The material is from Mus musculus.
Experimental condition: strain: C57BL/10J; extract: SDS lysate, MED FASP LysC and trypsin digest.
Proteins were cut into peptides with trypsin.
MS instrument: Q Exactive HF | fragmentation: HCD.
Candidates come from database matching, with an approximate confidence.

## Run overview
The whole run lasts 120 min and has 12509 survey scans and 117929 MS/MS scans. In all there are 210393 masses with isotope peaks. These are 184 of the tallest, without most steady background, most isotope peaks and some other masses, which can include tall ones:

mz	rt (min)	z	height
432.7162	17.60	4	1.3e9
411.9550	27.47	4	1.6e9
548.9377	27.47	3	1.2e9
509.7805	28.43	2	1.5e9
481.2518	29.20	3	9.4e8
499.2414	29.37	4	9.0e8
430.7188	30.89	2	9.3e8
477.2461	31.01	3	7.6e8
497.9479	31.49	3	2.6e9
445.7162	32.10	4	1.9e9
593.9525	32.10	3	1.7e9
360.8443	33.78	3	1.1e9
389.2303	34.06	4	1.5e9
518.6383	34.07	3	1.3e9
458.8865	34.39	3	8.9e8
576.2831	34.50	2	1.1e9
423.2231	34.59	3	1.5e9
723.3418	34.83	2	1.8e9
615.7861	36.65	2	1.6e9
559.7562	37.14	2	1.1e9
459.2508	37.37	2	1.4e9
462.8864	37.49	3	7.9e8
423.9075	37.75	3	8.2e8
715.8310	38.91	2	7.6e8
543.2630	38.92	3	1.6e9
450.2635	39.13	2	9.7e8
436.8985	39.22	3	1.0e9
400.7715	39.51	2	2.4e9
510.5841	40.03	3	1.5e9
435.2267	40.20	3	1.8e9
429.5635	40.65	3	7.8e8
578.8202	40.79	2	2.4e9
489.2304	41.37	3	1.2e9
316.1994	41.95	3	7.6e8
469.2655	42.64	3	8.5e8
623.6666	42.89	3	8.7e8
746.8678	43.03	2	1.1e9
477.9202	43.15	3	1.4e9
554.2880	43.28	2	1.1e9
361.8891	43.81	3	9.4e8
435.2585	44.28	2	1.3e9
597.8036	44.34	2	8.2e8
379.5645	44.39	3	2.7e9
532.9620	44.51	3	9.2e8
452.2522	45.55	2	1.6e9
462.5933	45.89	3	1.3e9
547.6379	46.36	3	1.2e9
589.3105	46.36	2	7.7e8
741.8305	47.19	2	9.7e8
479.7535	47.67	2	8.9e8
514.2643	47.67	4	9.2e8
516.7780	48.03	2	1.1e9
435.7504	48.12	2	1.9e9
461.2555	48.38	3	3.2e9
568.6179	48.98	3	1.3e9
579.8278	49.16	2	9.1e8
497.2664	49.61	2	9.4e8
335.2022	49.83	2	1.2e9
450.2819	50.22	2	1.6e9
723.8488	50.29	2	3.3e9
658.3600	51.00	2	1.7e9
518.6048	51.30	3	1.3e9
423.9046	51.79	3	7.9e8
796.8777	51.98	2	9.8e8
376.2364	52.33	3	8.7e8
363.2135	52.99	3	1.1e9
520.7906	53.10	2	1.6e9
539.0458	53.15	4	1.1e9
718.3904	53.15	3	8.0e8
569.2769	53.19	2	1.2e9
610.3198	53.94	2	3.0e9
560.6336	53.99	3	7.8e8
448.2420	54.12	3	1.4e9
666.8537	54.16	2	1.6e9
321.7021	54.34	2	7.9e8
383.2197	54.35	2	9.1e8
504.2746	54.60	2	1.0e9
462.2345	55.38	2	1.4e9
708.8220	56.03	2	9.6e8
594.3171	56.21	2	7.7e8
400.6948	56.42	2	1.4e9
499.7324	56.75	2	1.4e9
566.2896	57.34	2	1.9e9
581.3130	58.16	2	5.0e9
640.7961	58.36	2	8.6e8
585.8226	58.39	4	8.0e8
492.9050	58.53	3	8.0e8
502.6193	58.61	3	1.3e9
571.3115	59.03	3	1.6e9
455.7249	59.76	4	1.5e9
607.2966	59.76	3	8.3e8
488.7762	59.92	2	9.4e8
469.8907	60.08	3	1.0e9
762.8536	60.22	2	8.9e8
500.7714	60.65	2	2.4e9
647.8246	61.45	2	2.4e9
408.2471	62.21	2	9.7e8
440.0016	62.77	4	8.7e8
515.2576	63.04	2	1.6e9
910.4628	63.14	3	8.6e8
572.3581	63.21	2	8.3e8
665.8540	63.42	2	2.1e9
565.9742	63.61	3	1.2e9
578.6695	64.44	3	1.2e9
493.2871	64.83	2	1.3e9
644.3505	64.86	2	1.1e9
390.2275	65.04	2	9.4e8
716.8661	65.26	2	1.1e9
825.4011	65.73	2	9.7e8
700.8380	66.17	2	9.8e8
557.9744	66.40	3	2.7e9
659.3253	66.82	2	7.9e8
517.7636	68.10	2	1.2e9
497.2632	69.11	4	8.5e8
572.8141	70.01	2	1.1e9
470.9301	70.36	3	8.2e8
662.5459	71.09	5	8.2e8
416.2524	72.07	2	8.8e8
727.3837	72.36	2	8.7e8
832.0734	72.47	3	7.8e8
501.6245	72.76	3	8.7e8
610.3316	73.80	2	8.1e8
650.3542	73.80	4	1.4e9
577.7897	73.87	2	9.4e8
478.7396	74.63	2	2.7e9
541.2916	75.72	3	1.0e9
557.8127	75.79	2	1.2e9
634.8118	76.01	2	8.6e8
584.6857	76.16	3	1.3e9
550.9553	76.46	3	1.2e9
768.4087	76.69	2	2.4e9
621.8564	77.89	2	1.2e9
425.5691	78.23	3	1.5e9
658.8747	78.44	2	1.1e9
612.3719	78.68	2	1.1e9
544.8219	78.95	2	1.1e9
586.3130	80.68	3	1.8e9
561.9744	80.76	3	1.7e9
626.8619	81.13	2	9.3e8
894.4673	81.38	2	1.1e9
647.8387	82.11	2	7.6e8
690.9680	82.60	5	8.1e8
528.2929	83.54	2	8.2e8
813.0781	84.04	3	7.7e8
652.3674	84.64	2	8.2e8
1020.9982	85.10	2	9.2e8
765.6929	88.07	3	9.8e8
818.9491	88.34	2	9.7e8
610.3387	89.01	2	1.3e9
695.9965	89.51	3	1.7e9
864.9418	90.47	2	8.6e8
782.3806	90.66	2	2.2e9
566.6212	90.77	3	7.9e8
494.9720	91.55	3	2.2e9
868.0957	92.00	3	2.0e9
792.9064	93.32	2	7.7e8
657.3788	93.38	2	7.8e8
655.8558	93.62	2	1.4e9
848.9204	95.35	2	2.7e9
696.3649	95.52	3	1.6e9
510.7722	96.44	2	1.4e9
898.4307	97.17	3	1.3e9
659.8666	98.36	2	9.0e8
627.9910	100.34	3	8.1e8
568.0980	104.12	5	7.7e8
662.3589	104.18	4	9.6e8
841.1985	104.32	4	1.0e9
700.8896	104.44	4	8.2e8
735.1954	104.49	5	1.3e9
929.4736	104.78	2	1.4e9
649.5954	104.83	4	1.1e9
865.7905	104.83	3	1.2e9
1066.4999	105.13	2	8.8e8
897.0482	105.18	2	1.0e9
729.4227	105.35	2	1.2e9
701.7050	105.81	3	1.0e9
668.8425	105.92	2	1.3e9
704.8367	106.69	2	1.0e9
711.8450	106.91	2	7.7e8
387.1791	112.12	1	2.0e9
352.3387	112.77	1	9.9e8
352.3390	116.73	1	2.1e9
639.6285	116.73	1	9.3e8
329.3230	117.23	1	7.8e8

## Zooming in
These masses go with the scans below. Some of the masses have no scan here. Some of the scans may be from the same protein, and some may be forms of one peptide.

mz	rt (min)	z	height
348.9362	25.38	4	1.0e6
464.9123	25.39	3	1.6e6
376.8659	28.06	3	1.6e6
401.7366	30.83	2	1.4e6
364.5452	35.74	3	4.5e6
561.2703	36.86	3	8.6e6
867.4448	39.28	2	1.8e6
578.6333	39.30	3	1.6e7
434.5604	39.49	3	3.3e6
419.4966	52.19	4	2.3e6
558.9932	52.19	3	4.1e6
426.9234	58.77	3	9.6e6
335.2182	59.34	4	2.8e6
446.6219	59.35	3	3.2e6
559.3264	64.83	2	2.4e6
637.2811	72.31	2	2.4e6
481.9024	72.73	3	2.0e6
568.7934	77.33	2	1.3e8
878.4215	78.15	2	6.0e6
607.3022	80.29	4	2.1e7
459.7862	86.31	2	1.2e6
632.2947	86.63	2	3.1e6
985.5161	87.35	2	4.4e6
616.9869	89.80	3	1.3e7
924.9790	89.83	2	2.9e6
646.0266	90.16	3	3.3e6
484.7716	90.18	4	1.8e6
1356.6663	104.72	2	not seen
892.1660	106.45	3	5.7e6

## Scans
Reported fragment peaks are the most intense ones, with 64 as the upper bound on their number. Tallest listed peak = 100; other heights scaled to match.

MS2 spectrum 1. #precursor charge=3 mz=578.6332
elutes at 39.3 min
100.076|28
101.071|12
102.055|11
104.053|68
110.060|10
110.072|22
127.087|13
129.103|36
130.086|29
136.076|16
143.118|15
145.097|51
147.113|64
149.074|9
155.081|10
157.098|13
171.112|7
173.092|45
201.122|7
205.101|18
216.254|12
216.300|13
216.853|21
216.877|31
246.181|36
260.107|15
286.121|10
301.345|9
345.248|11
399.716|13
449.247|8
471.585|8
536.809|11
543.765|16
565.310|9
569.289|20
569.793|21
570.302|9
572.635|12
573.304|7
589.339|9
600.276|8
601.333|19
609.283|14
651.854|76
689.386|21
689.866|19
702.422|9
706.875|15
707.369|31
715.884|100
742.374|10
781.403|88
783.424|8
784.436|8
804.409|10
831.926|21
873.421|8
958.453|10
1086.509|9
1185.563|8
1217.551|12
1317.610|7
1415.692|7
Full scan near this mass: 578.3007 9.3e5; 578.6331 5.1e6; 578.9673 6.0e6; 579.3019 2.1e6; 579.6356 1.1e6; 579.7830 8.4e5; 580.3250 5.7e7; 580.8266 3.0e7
Assignment: ATMQTVRAADTNEVVK, probability 99%
From: Inositol polyphosphate-5-phosphatase A (Inpp5a, Q7TNC9)
Fragment annotation:
mz,ion
101.071,imm Q
102.055,imm E
104.053,imm M
129.103,y1-H2O
130.086,y1-NH3
145.097,a2
147.113,y1
155.081,b2-H2O
173.092,b2
201.122,internal TV
246.181,y2
260.107,internal MQ
286.121,b3-H2O
345.248,y3
572.635,p-H2O+++
601.333,y11++
651.854,y12++
689.386,y6
706.875,y13-H2O++
707.369,y13-NH3++
715.884,y13++
781.403,y14++
804.409,y7
831.926,y15++

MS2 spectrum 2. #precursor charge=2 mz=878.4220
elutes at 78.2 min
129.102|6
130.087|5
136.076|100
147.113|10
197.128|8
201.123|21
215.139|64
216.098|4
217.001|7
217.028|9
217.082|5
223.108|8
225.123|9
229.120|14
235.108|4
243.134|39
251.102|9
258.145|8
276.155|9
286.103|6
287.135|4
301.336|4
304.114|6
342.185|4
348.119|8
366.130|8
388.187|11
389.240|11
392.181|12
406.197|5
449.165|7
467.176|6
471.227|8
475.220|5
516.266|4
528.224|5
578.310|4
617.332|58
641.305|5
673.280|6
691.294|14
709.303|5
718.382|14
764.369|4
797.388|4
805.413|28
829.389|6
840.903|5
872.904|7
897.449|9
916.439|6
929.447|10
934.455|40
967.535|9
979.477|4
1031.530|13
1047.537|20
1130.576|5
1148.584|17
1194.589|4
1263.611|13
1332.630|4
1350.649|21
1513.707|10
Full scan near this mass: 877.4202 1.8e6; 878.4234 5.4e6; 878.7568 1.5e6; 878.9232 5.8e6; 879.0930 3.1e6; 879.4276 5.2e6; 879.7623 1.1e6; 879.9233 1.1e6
Assignment: EIYSDTLESTPMLEK, probability 99%
From: Inositol polyphosphate-5-phosphatase A (Inpp5a, Q7TNC9)
Fragment annotation:
mz,ion
129.102,y1-H2O
130.087,y1-NH3
136.076,imm Y
147.113,y1
215.139,a2
217.082,internal DT
223.108,internal YS-CO
225.123,b2-H2O
243.134,b2
251.102,internal YS
258.145,y2-H2O
276.155,y2
286.103,internal SDT-H2O
304.114,internal SDT
342.185,internal PML
348.119,internal YSD-H2O
366.130,internal YSD
388.187,b3-H2O
389.240,y3
406.197,b3
467.176,internal YSDT
471.227,internal PMLE
475.220,b4-H2O
617.332,y5
691.294,b6-H2O
709.303,b6
718.382,y6
805.413,y7
916.439,y8-H2O
934.455,y8
1047.537,y9
1130.576,y10-H2O
1148.584,y10
1263.611,y11
1332.630,y12-H2O
1350.649,y12
1513.707,y13
Likely also present: DLYANTVLSGGTTM(+15.99)YPGIADRM(+15.99)QK/3 at m/z 878.76, with b2 229.120, b3 392.181, y4 578.310, y6 764.369, y9 1031.530, y10 1194.589

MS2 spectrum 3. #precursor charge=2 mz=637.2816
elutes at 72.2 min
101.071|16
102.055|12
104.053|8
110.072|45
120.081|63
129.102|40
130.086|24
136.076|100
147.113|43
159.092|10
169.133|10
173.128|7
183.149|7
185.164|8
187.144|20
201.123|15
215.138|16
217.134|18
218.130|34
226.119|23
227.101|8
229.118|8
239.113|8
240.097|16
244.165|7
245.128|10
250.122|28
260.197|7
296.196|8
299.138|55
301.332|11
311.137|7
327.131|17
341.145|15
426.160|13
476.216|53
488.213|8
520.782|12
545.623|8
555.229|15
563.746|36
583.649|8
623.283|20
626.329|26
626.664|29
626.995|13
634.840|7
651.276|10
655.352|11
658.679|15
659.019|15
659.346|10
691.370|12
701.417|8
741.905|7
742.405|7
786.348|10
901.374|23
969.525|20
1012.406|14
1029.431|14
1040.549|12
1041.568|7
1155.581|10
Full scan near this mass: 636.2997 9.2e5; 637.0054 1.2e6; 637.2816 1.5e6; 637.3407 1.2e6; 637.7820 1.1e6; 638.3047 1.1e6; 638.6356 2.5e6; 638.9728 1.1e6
Assignment: FPQDYFPECK, probability 99%
From: Inositol polyphosphate-5-phosphatase A (Inpp5a, Q7TNC9)
Fragment annotation:
mz,ion
101.071,imm Q
102.055,imm E
120.081,imm F
129.102,y1-H2O
130.086,y1-NH3
136.076,imm Y
147.113,y1
217.134,a2
226.119,internal PQ
227.101,internal PE
245.128,b2
250.122,y2
311.137,internal YF
341.145,internal PQD
476.216,y4
488.213,b4
555.229,y9-NH3++
563.746,y9++
623.283,y5
651.276,b5
786.348,y6
901.374,y7
1012.406,y8-NH3
1029.431,y8

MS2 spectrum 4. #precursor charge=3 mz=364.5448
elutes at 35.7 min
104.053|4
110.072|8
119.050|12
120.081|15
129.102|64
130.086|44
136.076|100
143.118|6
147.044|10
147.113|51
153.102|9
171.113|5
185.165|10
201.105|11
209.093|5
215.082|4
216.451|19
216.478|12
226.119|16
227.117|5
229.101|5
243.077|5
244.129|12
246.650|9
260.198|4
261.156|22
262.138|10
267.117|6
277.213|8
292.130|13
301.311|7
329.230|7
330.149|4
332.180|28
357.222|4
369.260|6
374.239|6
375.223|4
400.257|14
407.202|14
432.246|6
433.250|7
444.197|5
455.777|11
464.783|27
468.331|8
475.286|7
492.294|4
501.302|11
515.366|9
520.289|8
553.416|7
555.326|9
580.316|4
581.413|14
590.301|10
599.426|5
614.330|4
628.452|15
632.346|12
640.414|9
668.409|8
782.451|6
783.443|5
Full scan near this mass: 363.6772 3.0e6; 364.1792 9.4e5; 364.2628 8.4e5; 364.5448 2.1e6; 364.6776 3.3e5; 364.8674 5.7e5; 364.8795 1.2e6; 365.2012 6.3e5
Assignment: YSRLPTINK, probability 99%
From: Ral GTPase-activating protein subunit beta (Ralgapb, Q8BQZ4)
Fragment annotation:
mz,ion
129.102,y1-H2O
130.086,y1-NH3
136.076,imm Y
147.113,y1
244.129,y2-NH3
261.156,y2
357.222,internal SRL
374.239,y3
407.202,b3
455.777,y8-H2O++
464.783,y8++
475.286,y4
492.294,a4
520.289,b4

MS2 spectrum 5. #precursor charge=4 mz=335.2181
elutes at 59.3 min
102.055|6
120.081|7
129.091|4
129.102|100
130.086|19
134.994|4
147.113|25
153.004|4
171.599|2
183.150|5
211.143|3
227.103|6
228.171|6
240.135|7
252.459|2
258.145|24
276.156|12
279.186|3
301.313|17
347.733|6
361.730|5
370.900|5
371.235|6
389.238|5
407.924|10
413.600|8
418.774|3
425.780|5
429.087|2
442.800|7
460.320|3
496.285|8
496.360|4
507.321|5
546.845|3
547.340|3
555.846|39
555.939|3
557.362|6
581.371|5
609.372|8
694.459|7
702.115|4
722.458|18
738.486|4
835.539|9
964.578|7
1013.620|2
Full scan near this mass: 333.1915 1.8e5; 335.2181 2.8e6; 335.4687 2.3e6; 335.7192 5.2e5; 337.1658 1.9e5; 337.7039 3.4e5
Assignment: VKPEIRLLIEK, probability 99%
From: Proteasome activator complex subunit 3 (Psme3, P61290)
Fragment annotation:
mz,ion
102.055,imm E
129.102,y1-H2O
130.086,y1-NH3
147.113,y1
211.143,b2-NH3
228.171,b2
258.145,y2-H2O
276.156,y2
370.900,y9+++
371.235,y9+++ isotope
389.238,y3
413.600,y10+++
418.774,b7++
442.800,y7++
496.285,internal PEIR
496.360,internal IRLL
507.321,y8++
546.845,y9-H2O++
547.340,y9-NH3++
555.846,y9++
609.372,internal PEIRL
722.458,internal PEIRLL

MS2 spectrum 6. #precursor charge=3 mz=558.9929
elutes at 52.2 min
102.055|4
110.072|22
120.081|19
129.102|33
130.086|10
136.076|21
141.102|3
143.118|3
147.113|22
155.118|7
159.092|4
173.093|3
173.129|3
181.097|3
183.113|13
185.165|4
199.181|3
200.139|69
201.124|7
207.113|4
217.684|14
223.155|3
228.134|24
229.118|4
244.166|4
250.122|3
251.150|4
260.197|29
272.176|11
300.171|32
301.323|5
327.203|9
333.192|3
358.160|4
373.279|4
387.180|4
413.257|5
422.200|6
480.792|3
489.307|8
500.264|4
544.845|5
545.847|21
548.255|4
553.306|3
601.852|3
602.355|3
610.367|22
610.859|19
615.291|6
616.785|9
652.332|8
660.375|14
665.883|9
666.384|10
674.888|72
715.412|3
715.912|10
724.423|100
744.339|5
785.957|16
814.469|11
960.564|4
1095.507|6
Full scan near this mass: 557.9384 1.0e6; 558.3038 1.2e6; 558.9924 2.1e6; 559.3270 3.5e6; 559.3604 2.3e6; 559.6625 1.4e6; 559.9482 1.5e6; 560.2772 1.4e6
Assignment: NLVEELPQPRRVPK, probability 99%
From: Large ribosomal subunit protein uL13m (Mrpl13, Q9D1P0)
Fragment annotation:
mz,ion
102.055,imm E
129.102,y1-H2O
130.086,y1-NH3
147.113,y1
200.139,a2
201.124,internal VE-CO
228.134,b2
229.118,internal VE
244.166,y2
327.203,b3
358.160,internal VEE
480.792,y8-NH3++
489.307,y8++
545.847,y9++
601.852,y10-NH3++
602.355,y10-NH3++ isotope
610.367,y10++
665.883,y11-H2O++
666.384,y11-H2O++ isotope
674.888,y11++
715.412,y12-H2O++
715.912,y12-NH3++
724.423,y12++

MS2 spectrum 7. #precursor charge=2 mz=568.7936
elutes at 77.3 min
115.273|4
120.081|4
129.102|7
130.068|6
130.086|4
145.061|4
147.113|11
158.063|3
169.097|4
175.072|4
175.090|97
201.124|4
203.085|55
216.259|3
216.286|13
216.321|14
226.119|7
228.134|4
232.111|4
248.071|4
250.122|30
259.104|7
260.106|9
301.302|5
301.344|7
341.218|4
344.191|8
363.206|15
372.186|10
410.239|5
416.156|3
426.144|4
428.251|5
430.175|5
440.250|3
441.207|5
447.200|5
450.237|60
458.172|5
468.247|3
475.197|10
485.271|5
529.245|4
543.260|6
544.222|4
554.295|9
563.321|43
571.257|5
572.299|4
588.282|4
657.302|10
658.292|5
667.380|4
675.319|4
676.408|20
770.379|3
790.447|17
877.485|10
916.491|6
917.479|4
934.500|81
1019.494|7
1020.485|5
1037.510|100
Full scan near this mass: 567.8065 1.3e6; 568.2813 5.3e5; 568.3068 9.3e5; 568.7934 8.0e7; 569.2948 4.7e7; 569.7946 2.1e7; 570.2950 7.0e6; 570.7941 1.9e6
Assignment: VCGSNLLSICK, probability 99%
From: Myelin proteolipid protein (Plp1, P60202)
Fragment annotation:
mz,ion
129.102,y1-H2O
130.086,y1-NH3
145.061,internal GS
147.113,y1
175.090,a2
201.124,internal LS
203.085,b2
228.134,internal NL
232.111,a3
248.071,internal CGS
250.122,y2
259.104,internal GSN
260.106,b3
341.218,internal NLL
363.206,y3
372.186,internal GSNL
428.251,internal SNLL
450.237,y4
563.321,y5
676.408,y6
790.447,y7
877.485,y8
916.491,y9-H2O
917.479,y9-NH3
934.500,y9
1019.494,y10-H2O
1020.485,y10-NH3
1037.510,y10

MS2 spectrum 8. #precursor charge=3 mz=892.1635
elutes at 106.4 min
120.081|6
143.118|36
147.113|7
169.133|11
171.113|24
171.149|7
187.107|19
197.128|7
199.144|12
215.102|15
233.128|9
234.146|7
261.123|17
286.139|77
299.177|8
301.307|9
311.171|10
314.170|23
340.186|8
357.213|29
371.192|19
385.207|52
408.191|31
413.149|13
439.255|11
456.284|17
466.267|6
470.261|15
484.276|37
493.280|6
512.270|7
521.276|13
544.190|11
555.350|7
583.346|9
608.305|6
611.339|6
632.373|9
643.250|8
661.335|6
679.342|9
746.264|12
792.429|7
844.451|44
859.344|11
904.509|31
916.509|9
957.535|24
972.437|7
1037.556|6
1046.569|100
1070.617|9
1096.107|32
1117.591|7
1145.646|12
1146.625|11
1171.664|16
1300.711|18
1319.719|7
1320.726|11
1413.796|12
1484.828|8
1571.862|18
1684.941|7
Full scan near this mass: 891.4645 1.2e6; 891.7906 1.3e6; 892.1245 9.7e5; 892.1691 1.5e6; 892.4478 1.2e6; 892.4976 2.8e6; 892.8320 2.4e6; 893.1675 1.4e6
Assignment: GIDVVVPYFISALETILPDRELSK, probability 99%
From: Ral GTPase-activating protein subunit beta (Ralgapb, Q8BQZ4)
Fragment annotation:
mz,ion
120.081,imm F
143.118,a2
147.113,y1
169.133,internal VP-CO
171.113,b2
171.149,internal VV-CO
187.107,internal DV-CO
197.128,internal VP
199.144,internal VV
215.102,internal DV
233.128,internal PY-CO
234.146,y2
261.123,internal PY
286.139,b3
314.170,internal DVV
357.213,a4
385.207,b4
408.191,internal PYF
439.255,internal ILPD
456.284,a5
466.267,b5-H2O
470.261,y8-H2O++
484.276,b5
521.276,internal PYFI
555.350,a6
583.346,b6
608.305,internal PYFIS
632.373,y5
679.342,internal PYFISA
844.451,y7
916.509,y16++
957.535,y8
1037.556,y18-H2O++
1046.569,y18++
1070.617,y9
1096.107,y19++
1145.646,y20++
1171.664,y10
1300.711,y11
1413.796,y12
1484.828,y13
1571.862,y14
1684.941,y15

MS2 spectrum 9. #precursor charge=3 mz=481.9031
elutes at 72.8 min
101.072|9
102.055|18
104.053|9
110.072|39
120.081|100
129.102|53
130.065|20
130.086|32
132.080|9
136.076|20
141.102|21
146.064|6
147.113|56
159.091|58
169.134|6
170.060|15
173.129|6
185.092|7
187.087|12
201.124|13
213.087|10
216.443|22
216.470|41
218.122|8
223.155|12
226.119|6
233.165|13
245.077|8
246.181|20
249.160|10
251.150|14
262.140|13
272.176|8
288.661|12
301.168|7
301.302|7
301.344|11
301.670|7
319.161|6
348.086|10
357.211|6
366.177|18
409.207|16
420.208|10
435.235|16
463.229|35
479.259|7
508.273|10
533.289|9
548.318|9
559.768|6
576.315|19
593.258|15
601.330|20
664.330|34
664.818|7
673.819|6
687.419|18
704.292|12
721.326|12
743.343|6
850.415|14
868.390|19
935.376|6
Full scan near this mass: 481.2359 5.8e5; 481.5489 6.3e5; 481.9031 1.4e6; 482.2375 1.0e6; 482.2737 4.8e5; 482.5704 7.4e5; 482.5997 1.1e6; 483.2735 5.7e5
Assignment: LIHEVEEMGGMAK, probability 50% / none of these, probability 50%
From: a variant or close relative of Methylmalonyl-CoA mutase, mitochondrial (Mmut, P16332), if the peptide is right
Fragment annotation:
mz,ion
102.055,imm E
104.053,imm M
110.072,imm H
129.102,y1-H2O
130.086,y1-NH3
147.113,y1
201.124,y2-NH3
463.229,y5
850.415,b7

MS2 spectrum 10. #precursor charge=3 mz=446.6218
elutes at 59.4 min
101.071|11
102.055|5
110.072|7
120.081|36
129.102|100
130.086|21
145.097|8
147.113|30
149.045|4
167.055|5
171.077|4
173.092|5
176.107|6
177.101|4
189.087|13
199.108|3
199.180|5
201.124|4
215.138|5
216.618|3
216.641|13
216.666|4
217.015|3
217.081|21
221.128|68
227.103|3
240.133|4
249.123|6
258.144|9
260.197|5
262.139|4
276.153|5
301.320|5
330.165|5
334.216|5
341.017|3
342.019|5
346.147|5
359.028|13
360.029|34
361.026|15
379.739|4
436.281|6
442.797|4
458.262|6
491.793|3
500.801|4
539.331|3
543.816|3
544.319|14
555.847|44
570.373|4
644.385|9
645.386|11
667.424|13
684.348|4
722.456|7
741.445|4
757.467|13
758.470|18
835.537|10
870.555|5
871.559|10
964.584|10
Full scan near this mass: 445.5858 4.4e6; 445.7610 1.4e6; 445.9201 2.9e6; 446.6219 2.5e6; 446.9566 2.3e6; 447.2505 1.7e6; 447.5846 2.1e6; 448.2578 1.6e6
Same neutral mass as scan 5, in a different charge state and at about the same time. The peaks in common include scan 5's y1, y2, y7++ and y9++.
Assignment: VKPEIRLLIEK, probability 90%
From: Proteasome activator complex subunit 3 (Psme3, P61290)
Fragment annotation:
mz,ion
102.055,imm E
129.102,y1-H2O
130.086,y1-NH3
147.113,y1
258.144,y2-H2O
276.153,y2
442.797,y7++
555.847,y9++

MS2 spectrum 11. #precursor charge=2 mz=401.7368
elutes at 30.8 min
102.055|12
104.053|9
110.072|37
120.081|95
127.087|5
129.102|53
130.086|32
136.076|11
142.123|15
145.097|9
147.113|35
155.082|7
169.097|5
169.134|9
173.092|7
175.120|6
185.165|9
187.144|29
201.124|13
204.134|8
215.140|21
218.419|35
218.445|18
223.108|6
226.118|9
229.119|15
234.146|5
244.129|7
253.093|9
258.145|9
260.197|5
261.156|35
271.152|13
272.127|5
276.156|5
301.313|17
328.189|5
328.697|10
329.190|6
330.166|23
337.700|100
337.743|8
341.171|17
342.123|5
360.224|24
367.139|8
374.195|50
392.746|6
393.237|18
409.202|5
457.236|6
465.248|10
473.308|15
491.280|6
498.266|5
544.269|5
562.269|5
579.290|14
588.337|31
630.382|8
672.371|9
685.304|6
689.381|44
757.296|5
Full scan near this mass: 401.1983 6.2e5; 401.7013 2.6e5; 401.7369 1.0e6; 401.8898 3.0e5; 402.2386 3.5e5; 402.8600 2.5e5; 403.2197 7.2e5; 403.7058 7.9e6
Assignment: ITDIVNK, probability 99%
From: Ral GTPase-activating protein subunit beta (Ralgapb, Q8BQZ4)
Fragment annotation:
mz,ion
129.102,y1-H2O
130.086,y1-NH3
147.113,y1
187.144,a2
215.140,b2
244.129,y2-NH3
261.156,y2
328.189,internal DIV
330.166,b3
360.224,y3
473.308,y4
588.337,y5
689.381,y6

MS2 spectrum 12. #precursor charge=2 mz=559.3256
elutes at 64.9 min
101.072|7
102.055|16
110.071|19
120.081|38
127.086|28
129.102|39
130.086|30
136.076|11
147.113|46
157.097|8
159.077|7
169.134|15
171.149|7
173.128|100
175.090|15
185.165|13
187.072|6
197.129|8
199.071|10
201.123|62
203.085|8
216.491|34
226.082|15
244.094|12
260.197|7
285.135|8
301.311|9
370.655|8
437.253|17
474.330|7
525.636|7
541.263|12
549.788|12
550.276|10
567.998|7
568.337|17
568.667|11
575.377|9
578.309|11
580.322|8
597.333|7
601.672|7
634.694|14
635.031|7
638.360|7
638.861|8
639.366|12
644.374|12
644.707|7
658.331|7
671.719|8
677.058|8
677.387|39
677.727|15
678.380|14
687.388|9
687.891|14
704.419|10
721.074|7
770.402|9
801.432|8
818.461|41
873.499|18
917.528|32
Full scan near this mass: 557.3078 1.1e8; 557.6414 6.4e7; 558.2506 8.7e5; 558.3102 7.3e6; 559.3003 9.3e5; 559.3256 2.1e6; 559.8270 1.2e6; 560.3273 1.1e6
Assignment: SLVNETTLIK, probability 99%
From: Ral GTPase-activating protein subunit beta (Ralgapb, Q8BQZ4)
Fragment annotation:
mz,ion
102.055,imm E
129.102,y1-H2O
130.086,y1-NH3
147.113,y1
173.128,a2
201.123,b2
260.197,y2
474.330,y4
575.377,y5
687.388,y6-NH3
704.419,y6
801.432,y7-NH3
818.461,y7
917.528,y8

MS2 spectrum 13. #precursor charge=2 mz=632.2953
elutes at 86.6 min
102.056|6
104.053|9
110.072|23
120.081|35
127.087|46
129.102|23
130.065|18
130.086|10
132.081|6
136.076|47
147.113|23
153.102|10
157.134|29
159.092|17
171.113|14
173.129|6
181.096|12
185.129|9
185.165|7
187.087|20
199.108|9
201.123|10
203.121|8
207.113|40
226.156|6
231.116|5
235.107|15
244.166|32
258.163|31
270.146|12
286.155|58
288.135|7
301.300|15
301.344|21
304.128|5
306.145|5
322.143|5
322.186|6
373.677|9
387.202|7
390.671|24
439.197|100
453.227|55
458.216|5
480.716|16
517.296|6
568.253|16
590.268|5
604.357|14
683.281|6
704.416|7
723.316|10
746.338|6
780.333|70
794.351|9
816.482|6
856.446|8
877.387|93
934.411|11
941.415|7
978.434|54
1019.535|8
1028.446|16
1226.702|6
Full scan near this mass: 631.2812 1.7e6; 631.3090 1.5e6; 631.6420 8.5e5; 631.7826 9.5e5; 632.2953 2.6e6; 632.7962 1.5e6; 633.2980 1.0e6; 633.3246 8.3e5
Assignment: VWTPPDDFRM, probability 99%
From: Large ribosomal subunit protein uL13m (Mrpl13, Q9D1P0)
Fragment annotation:
mz,ion
104.053,imm M
120.081,imm F
159.092,imm W
171.113,internal TP-CO
181.096,internal TP-H2O
199.108,internal TP
258.163,a2
286.155,b2
288.135,internal WT
387.202,b3
390.671,y6++
439.197,y7++
453.227,y3
480.716,y8-H2O++
568.253,y4
683.281,y5
780.333,y6
877.387,y7
978.434,y8

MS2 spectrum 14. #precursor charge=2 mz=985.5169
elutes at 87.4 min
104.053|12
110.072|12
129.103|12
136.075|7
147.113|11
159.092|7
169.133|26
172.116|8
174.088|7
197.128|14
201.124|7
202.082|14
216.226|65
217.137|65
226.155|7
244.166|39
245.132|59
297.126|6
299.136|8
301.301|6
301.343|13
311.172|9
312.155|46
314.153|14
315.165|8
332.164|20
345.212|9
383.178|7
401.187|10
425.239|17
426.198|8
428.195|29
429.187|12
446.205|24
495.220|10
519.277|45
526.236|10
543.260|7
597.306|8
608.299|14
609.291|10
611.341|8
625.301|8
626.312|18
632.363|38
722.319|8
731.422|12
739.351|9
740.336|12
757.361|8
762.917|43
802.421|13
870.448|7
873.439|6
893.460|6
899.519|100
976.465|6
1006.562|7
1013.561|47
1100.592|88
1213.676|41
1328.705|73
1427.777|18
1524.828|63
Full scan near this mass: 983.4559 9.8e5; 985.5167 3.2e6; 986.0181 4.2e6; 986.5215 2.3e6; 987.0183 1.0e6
Assignment: MLSNPVDLSNPAVISSTPK, probability 99%
From: Ral GTPase-activating protein subunit beta (Ralgapb, Q8BQZ4)
Fragment annotation:
mz,ion
104.053,imm M
129.103,y1-H2O
147.113,y1
169.133,internal PV-CO
174.088,internal SN-CO
197.128,internal PV
201.124,internal LS
202.082,internal SN
217.137,a2
226.155,y2-H2O
244.166,y2
245.132,b2
299.136,internal SNP
311.172,internal NPV
312.155,internal PVD
314.153,b3-H2O
315.165,internal LSN
332.164,b3
345.212,y3
425.239,internal PVDL
426.198,internal NPVD
428.195,b4-H2O
446.205,b4
519.277,y5
526.236,b5-NH3
543.260,b5
625.301,b6-NH3
626.312,internal PVDLSN
632.363,y6
731.422,y7
739.351,b7-H2O
740.336,b7-NH3
757.361,b7
762.917,y15++
870.448,b8
899.519,y9
1013.561,y10
1100.592,y11
1213.676,y12
1328.705,y13
1427.777,y14
1524.828,y15

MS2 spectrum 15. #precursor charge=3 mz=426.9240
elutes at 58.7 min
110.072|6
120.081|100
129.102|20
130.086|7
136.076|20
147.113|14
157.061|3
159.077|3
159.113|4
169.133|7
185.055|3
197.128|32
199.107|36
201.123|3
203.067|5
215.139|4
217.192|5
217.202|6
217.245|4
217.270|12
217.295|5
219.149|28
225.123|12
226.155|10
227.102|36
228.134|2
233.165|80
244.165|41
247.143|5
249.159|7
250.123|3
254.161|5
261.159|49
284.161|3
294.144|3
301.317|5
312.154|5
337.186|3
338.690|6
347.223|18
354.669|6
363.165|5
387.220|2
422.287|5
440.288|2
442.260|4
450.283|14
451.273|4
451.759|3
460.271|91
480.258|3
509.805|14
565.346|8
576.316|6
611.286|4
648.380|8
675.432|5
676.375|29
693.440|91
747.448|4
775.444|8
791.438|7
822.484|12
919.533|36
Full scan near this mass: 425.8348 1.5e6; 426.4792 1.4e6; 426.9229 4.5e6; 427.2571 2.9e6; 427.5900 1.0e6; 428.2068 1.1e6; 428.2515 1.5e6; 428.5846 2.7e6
Assignment: LFVPEPRPVPK, probability 99%
From: Ral GTPase-activating protein subunit beta (Ralgapb, Q8BQZ4)
Fragment annotation:
mz,ion
120.081,imm F
129.102,y1-H2O
130.086,y1-NH3
147.113,y1
169.133,internal VP-CO
197.128,internal VP
199.107,internal PE-CO
219.149,internal FV-CO
226.155,y2-H2O
227.102,internal PE
233.165,a2
244.165,y2
247.143,internal FV
254.161,internal PR
261.159,b2
347.223,y6++
440.288,y4
450.283,internal PRPV
451.759,y8-NH3++
460.271,y8++
480.258,internal PEPR
509.805,y9++
676.375,internal PEPRPV
693.440,y6
822.484,y7
919.533,y8

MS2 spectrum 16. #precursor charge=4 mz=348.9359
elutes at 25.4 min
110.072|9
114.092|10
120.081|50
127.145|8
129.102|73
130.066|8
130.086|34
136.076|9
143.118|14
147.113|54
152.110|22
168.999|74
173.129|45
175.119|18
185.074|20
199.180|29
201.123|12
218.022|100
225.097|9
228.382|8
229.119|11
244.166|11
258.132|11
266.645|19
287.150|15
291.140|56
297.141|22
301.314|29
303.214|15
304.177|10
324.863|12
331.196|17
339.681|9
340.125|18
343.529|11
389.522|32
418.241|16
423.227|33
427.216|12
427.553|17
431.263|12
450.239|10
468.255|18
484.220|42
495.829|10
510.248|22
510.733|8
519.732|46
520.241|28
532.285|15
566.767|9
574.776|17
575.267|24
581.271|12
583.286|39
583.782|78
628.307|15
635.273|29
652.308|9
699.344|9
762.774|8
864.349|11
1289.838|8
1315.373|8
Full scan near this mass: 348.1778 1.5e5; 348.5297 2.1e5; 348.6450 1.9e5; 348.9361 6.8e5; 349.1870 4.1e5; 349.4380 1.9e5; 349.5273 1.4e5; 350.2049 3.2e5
Assignment: LIFRESDNDRK, probability 99%
From: Inositol polyphosphate-5-phosphatase A (Inpp5a, Q7TNC9)
Fragment annotation:
mz,ion
120.081,imm F
129.102,y1-H2O
130.086,y1-NH3
147.113,y1
152.110,y2++
199.180,a2
258.132,y4-NH3++
266.645,y4++
303.214,y2
389.522,y9+++
418.241,y3
427.216,y10+++
427.553,y10+++ isotope
510.248,y8++
532.285,y4
574.776,y9-H2O++
575.267,y9-NH3++
583.782,y9++

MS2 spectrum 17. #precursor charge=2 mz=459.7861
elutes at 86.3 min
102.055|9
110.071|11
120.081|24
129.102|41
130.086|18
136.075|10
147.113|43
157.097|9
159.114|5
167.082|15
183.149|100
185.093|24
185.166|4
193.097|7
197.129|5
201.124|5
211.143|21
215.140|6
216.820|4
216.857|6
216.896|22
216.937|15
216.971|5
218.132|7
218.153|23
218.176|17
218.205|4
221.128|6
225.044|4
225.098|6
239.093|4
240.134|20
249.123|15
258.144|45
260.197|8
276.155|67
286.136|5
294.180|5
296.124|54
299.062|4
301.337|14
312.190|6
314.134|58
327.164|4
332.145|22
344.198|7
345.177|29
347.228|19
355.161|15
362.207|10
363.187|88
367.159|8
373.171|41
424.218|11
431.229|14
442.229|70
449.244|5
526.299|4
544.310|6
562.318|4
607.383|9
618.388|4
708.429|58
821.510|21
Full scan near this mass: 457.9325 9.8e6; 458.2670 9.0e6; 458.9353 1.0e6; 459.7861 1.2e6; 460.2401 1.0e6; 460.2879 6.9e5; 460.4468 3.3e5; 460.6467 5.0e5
Assignment: PITFLSLK, probability 99%
From: Ral GTPase-activating protein subunit beta (Ralgapb, Q8BQZ4)
Fragment annotation:
mz,ion
120.081,imm F
129.102,y1-H2O
130.086,y1-NH3
147.113,y1
183.149,a2
211.143,b2
260.197,y2
294.180,b3-H2O
312.190,b3
344.198,internal ITF-H2O
347.228,y3
362.207,internal ITF
607.383,y5
708.429,y6
821.510,y7

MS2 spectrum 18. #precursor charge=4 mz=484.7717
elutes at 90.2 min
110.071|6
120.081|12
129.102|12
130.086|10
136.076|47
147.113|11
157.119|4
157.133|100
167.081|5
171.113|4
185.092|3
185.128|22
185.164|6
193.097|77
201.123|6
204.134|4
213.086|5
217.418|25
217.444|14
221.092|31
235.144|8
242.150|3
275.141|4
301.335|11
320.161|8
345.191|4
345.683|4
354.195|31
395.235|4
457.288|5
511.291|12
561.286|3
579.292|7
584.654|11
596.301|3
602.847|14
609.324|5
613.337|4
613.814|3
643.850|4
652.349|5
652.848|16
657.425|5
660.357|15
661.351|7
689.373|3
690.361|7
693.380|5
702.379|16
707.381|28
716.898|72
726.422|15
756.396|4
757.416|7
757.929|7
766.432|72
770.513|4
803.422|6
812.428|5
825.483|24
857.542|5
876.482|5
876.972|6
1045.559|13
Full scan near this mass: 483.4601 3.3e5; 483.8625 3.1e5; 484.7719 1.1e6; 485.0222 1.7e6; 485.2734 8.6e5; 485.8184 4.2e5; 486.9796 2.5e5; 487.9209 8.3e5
Assignment: ALGYVLDRIIDQRFEK, probability 99%
From: Inositol polyphosphate-5-phosphatase A (Inpp5a, Q7TNC9)
Fragment annotation:
mz,ion
120.081,imm F
129.102,y1-H2O
130.086,y1-NH3
136.076,imm Y
147.113,y1
157.133,a2
171.113,internal LG
185.128,b2
193.097,internal GY-CO
221.092,internal GY
242.150,b3
320.161,internal GYV
345.191,y5-H2O++
345.683,y5-NH3++
354.195,y5++
511.291,y12+++
584.654,y14+++
602.847,y9++
660.357,y10++
689.373,y5-H2O
690.361,y5-NH3
707.381,y5
716.898,y11++
766.432,y12++
876.482,y14++

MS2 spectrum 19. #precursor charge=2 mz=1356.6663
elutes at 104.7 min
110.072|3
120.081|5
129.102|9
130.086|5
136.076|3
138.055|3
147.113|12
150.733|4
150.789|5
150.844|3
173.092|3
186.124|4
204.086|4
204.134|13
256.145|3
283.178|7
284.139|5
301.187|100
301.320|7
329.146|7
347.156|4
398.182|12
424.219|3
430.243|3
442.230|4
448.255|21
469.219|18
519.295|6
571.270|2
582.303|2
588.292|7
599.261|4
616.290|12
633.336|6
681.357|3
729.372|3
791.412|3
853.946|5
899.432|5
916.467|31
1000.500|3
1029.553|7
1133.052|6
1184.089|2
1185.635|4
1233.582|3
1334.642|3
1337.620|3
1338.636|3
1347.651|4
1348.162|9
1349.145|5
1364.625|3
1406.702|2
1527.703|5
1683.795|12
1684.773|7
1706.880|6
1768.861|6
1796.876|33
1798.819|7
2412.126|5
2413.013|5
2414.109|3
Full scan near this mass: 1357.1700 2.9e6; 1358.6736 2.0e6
Assignment: TSASIGSLCADARMYGVLPWNAFPGK, probability 99%
From: Myelin proteolipid protein (Plp1, P60202)
Fragment annotation:
mz,ion
120.081,imm F
129.102,y1-H2O
130.086,y1-NH3
136.076,imm Y
147.113,y1
186.124,y2-H2O
204.134,y2
256.145,internal PW-CO
283.178,y3-H2O
284.139,internal PW
301.187,y3
329.146,b4-H2O
347.156,b4
398.182,internal PWN
430.243,y4-H2O
442.230,b5-H2O
448.255,y4
469.219,internal PWNA
519.295,y5
616.290,internal PWNAF
633.336,y6
853.946,y15++
899.432,y8-NH3
916.467,y8
1029.553,y9
1133.052,b22++
1185.635,y11
1233.582,b13
1347.651,p-H2O++
1348.162,p-NH3++
1364.625,b14
1527.703,b15
1683.795,b17
1706.880,y15
1768.861,a18
1796.876,b18
2412.126,b23

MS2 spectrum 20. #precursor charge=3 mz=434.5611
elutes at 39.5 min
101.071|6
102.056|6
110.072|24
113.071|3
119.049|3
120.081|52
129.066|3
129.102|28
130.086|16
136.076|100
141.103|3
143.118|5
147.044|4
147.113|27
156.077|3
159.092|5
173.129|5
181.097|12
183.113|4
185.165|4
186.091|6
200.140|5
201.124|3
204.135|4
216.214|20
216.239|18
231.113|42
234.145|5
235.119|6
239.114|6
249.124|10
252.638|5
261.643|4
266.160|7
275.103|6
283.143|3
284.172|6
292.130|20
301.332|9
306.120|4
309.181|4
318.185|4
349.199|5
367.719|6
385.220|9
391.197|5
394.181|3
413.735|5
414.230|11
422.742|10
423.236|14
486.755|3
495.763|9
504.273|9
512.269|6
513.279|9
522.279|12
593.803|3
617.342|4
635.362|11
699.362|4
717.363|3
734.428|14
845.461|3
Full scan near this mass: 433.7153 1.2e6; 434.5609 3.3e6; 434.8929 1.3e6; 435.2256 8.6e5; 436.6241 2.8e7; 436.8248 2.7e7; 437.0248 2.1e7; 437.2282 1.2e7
Assignment: EFYQVLHTHK, probability 99%
From: Inositol polyphosphate-5-phosphatase A (Inpp5a, Q7TNC9)
Fragment annotation:
mz,ion
101.071,imm Q
102.056,a1
110.072,imm H
120.081,imm F
129.102,y1-H2O
130.086,y1-NH3
136.076,imm Y
147.113,y1
239.114,internal HT
249.124,a2
252.638,y4-H2O++
261.643,y4++
266.160,y2-H2O
284.172,y2
292.130,internal YQ
309.181,y5-H2O++
318.185,y5++
367.719,y6++
385.220,y3
391.197,internal YQV
422.742,y7-H2O++
423.236,y7-NH3++
504.273,y4-H2O
513.279,y8++
522.279,y4
635.362,y5
734.428,y6
845.461,y7-NH3

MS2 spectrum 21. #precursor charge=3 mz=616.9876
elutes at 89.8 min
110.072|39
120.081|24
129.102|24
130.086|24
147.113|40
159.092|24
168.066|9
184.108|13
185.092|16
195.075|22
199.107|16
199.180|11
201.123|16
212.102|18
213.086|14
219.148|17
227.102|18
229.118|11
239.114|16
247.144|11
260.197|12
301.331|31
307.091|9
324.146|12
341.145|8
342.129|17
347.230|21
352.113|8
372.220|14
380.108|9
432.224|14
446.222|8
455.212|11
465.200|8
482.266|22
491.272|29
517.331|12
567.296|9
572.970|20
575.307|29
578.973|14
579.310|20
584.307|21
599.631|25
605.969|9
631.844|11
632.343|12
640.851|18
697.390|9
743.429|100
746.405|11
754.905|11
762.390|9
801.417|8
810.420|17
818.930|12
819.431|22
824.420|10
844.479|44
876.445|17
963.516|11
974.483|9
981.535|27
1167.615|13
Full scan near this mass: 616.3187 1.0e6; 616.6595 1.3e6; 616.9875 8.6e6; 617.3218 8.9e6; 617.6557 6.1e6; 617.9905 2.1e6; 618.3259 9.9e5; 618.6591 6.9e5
Assignment: NPEDLIWHTPEGISIK, probability 99%
From: Methylmalonyl-CoA mutase, mitochondrial (Mmut, P16332)
Fragment annotation:
mz,ion
110.072,imm H
129.102,y1-H2O
130.086,y1-NH3
147.113,y1
159.092,imm W
184.108,a2
195.075,b2-NH3
199.107,internal TP
201.123,internal IS
212.102,b2
227.102,internal PE
229.118,internal DL
239.114,internal HT
260.197,y2
324.146,internal WH
341.145,b3
342.129,internal PED
347.230,y3
372.220,y7++
455.212,internal PEDL
482.266,y9-H2O++
491.272,y9++
517.331,y5
575.307,y10-H2O++
578.973,y15+++
579.310,y15+++ isotope
584.307,y10++
631.844,y11-H2O++
632.343,y11-NH3++
640.851,y11++
697.390,y12++
743.429,y7
746.405,y13-NH3++
754.905,y13++
810.420,y14-H2O++
819.431,y14++
844.479,y8
963.516,y9-H2O
981.535,y9
1167.615,y10

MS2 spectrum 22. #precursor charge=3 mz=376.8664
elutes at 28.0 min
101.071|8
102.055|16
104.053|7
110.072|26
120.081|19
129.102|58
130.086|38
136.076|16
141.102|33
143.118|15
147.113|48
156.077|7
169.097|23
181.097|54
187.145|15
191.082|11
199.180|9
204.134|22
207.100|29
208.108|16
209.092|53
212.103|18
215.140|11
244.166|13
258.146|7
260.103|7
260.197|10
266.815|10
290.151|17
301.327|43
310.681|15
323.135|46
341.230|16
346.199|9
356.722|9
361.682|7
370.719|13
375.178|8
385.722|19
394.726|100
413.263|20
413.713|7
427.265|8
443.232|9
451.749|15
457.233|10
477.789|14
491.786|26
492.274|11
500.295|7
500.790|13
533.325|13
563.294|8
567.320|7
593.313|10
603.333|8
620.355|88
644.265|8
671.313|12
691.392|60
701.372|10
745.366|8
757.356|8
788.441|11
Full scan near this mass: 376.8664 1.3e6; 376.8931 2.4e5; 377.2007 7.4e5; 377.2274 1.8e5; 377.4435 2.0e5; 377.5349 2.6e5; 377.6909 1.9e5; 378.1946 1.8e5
Assignment: EPNPASMRVK, probability 99%
From: Ral GTPase-activating protein subunit beta (Ralgapb, Q8BQZ4)
Fragment annotation:
mz,ion
102.055,a1
104.053,imm M
129.102,y1-H2O
130.086,y1-NH3
141.102,internal PA-CO
147.113,y1
169.097,internal PA
209.092,b2-H2O
212.103,internal PN
310.681,y5++
323.135,b3-H2O
346.199,y6++
375.178,internal SMR
385.722,y7-H2O++
394.726,y7++
443.232,y8-NH3++
451.749,y8++
533.325,y4
603.333,y5-NH3
620.355,y5
691.392,y6
788.441,y7

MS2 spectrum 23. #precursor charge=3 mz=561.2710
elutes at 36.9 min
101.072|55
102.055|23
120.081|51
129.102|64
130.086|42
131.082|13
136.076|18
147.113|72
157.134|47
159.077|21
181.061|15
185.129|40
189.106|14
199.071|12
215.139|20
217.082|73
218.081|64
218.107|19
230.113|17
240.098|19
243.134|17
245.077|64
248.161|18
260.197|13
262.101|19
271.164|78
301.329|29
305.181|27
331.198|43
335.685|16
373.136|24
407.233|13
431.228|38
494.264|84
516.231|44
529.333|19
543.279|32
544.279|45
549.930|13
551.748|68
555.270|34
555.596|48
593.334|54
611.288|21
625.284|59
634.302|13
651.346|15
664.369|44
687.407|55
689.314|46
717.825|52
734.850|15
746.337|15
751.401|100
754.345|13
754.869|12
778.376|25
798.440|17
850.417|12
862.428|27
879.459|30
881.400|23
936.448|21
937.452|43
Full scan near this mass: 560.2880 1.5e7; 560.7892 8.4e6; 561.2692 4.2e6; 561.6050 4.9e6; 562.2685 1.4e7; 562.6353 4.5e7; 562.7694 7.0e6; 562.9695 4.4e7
Assignment: RRLDECEEAFQGTK, probability 99%
From: Proteasome activator complex subunit 3 (Psme3, P61290)
Fragment annotation:
mz,ion
101.072,imm Q
102.055,imm E
120.081,imm F
129.102,y1-H2O
130.086,y1-NH3
147.113,y1
248.161,y2
271.164,b4++
305.181,y3
335.685,b5++
516.231,b8++
551.748,b9++
555.270,p-H2O+++
555.596,p-NH3+++
625.284,b10++
651.346,y6
689.314,b11++
717.825,b12++
754.345,y13-H2O++
Likely also present: DEQSAVSM(+15.99)LK/2 at m/z 562.27, with b2 245.077, y2 260.197, b3 373.136, y3 407.233, y4 494.264, y5 593.334, y6 664.369, y7 751.401, y8 879.459

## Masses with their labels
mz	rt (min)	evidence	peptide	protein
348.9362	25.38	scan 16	LIFRESDNDRK	Inpp5a
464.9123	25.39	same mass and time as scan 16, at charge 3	LIFRESDNDRK	Inpp5a
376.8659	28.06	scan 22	EPNPASMRVK	Ralgapb
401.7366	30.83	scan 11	ITDIVNK	Ralgapb
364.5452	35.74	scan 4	YSRLPTINK	Ralgapb
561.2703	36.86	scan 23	RRLDECEEAFQGTK	Psme3
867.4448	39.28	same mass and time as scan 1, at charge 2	ATMQTVRAADTNEVVK	Inpp5a
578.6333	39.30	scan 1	ATMQTVRAADTNEVVK	Inpp5a
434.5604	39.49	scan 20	EFYQVLHTHK	Inpp5a
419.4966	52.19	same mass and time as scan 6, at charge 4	NLVEELPQPRRVPK	Mrpl13
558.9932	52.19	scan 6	NLVEELPQPRRVPK	Mrpl13
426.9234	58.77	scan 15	LFVPEPRPVPK	Ralgapb
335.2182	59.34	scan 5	VKPEIRLLIEK	Psme3
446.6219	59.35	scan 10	VKPEIRLLIEK	Psme3
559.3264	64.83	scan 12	SLVNETTLIK	Ralgapb
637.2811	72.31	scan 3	FPQDYFPECK	Inpp5a
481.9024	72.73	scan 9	LIHEVEEMGGMAK (uncertain)	a variant or close relative of Mmut, if the peptide is right
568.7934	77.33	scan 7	VCGSNLLSICK	Plp1
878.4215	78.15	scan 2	EIYSDTLESTPMLEK	Inpp5a
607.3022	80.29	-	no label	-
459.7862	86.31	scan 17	PITFLSLK	Ralgapb
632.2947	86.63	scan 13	VWTPPDDFRM	Mrpl13
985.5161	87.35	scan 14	MLSNPVDLSNPAVISSTPK	Ralgapb
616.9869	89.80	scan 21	NPEDLIWHTPEGISIK	Mmut
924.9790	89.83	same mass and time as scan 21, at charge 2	NPEDLIWHTPEGISIK	Mmut
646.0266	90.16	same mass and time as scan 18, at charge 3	ALGYVLDRIIDQRFEK	Inpp5a
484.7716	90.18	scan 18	ALGYVLDRIIDQRFEK	Inpp5a
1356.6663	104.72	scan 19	TSASIGSLCADARMYGVLPWNAFPGK	Plp1
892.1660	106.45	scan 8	GIDVVVPYFISALETILPDRELSK	Ralgapb

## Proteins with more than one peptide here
- Scans 1, 2, 3, 16, 18 and 20: 6 peptides of Inositol polyphosphate-5-phosphatase A (Inpp5a, Q7TNC9). These scans cover residues 36-45, 134-148, 151-160, 209-224 and 250-276 of its 412 residues.
- Scans 4, 8, 11, 12, 14, 15, 17 and 22: 8 peptides of Ral GTPase-activating protein subunit beta (Ralgapb, Q8BQZ4). These scans cover residues 289-307, 567-590, 642-649, 876-885, 913-931, 993-1003 and 1453-1459 of its 1484 residues.
- Scans 5, 10 and 23: 2 peptides of Proteasome activator complex subunit 3 (Psme3, P61290). These scans cover residues 87-100 and 122-132 of its 254 residues.
- Scans 6 and 13: 2 peptides of Large ribosomal subunit protein uL13m (Mrpl13, Q9D1P0). These scans cover residues 140-153 and 169-178 of its 178 residues.
- Scans 7 and 19: 2 peptides of Myelin proteolipid protein (Plp1, P60202). These scans cover residues 193-229 of its 277 residues.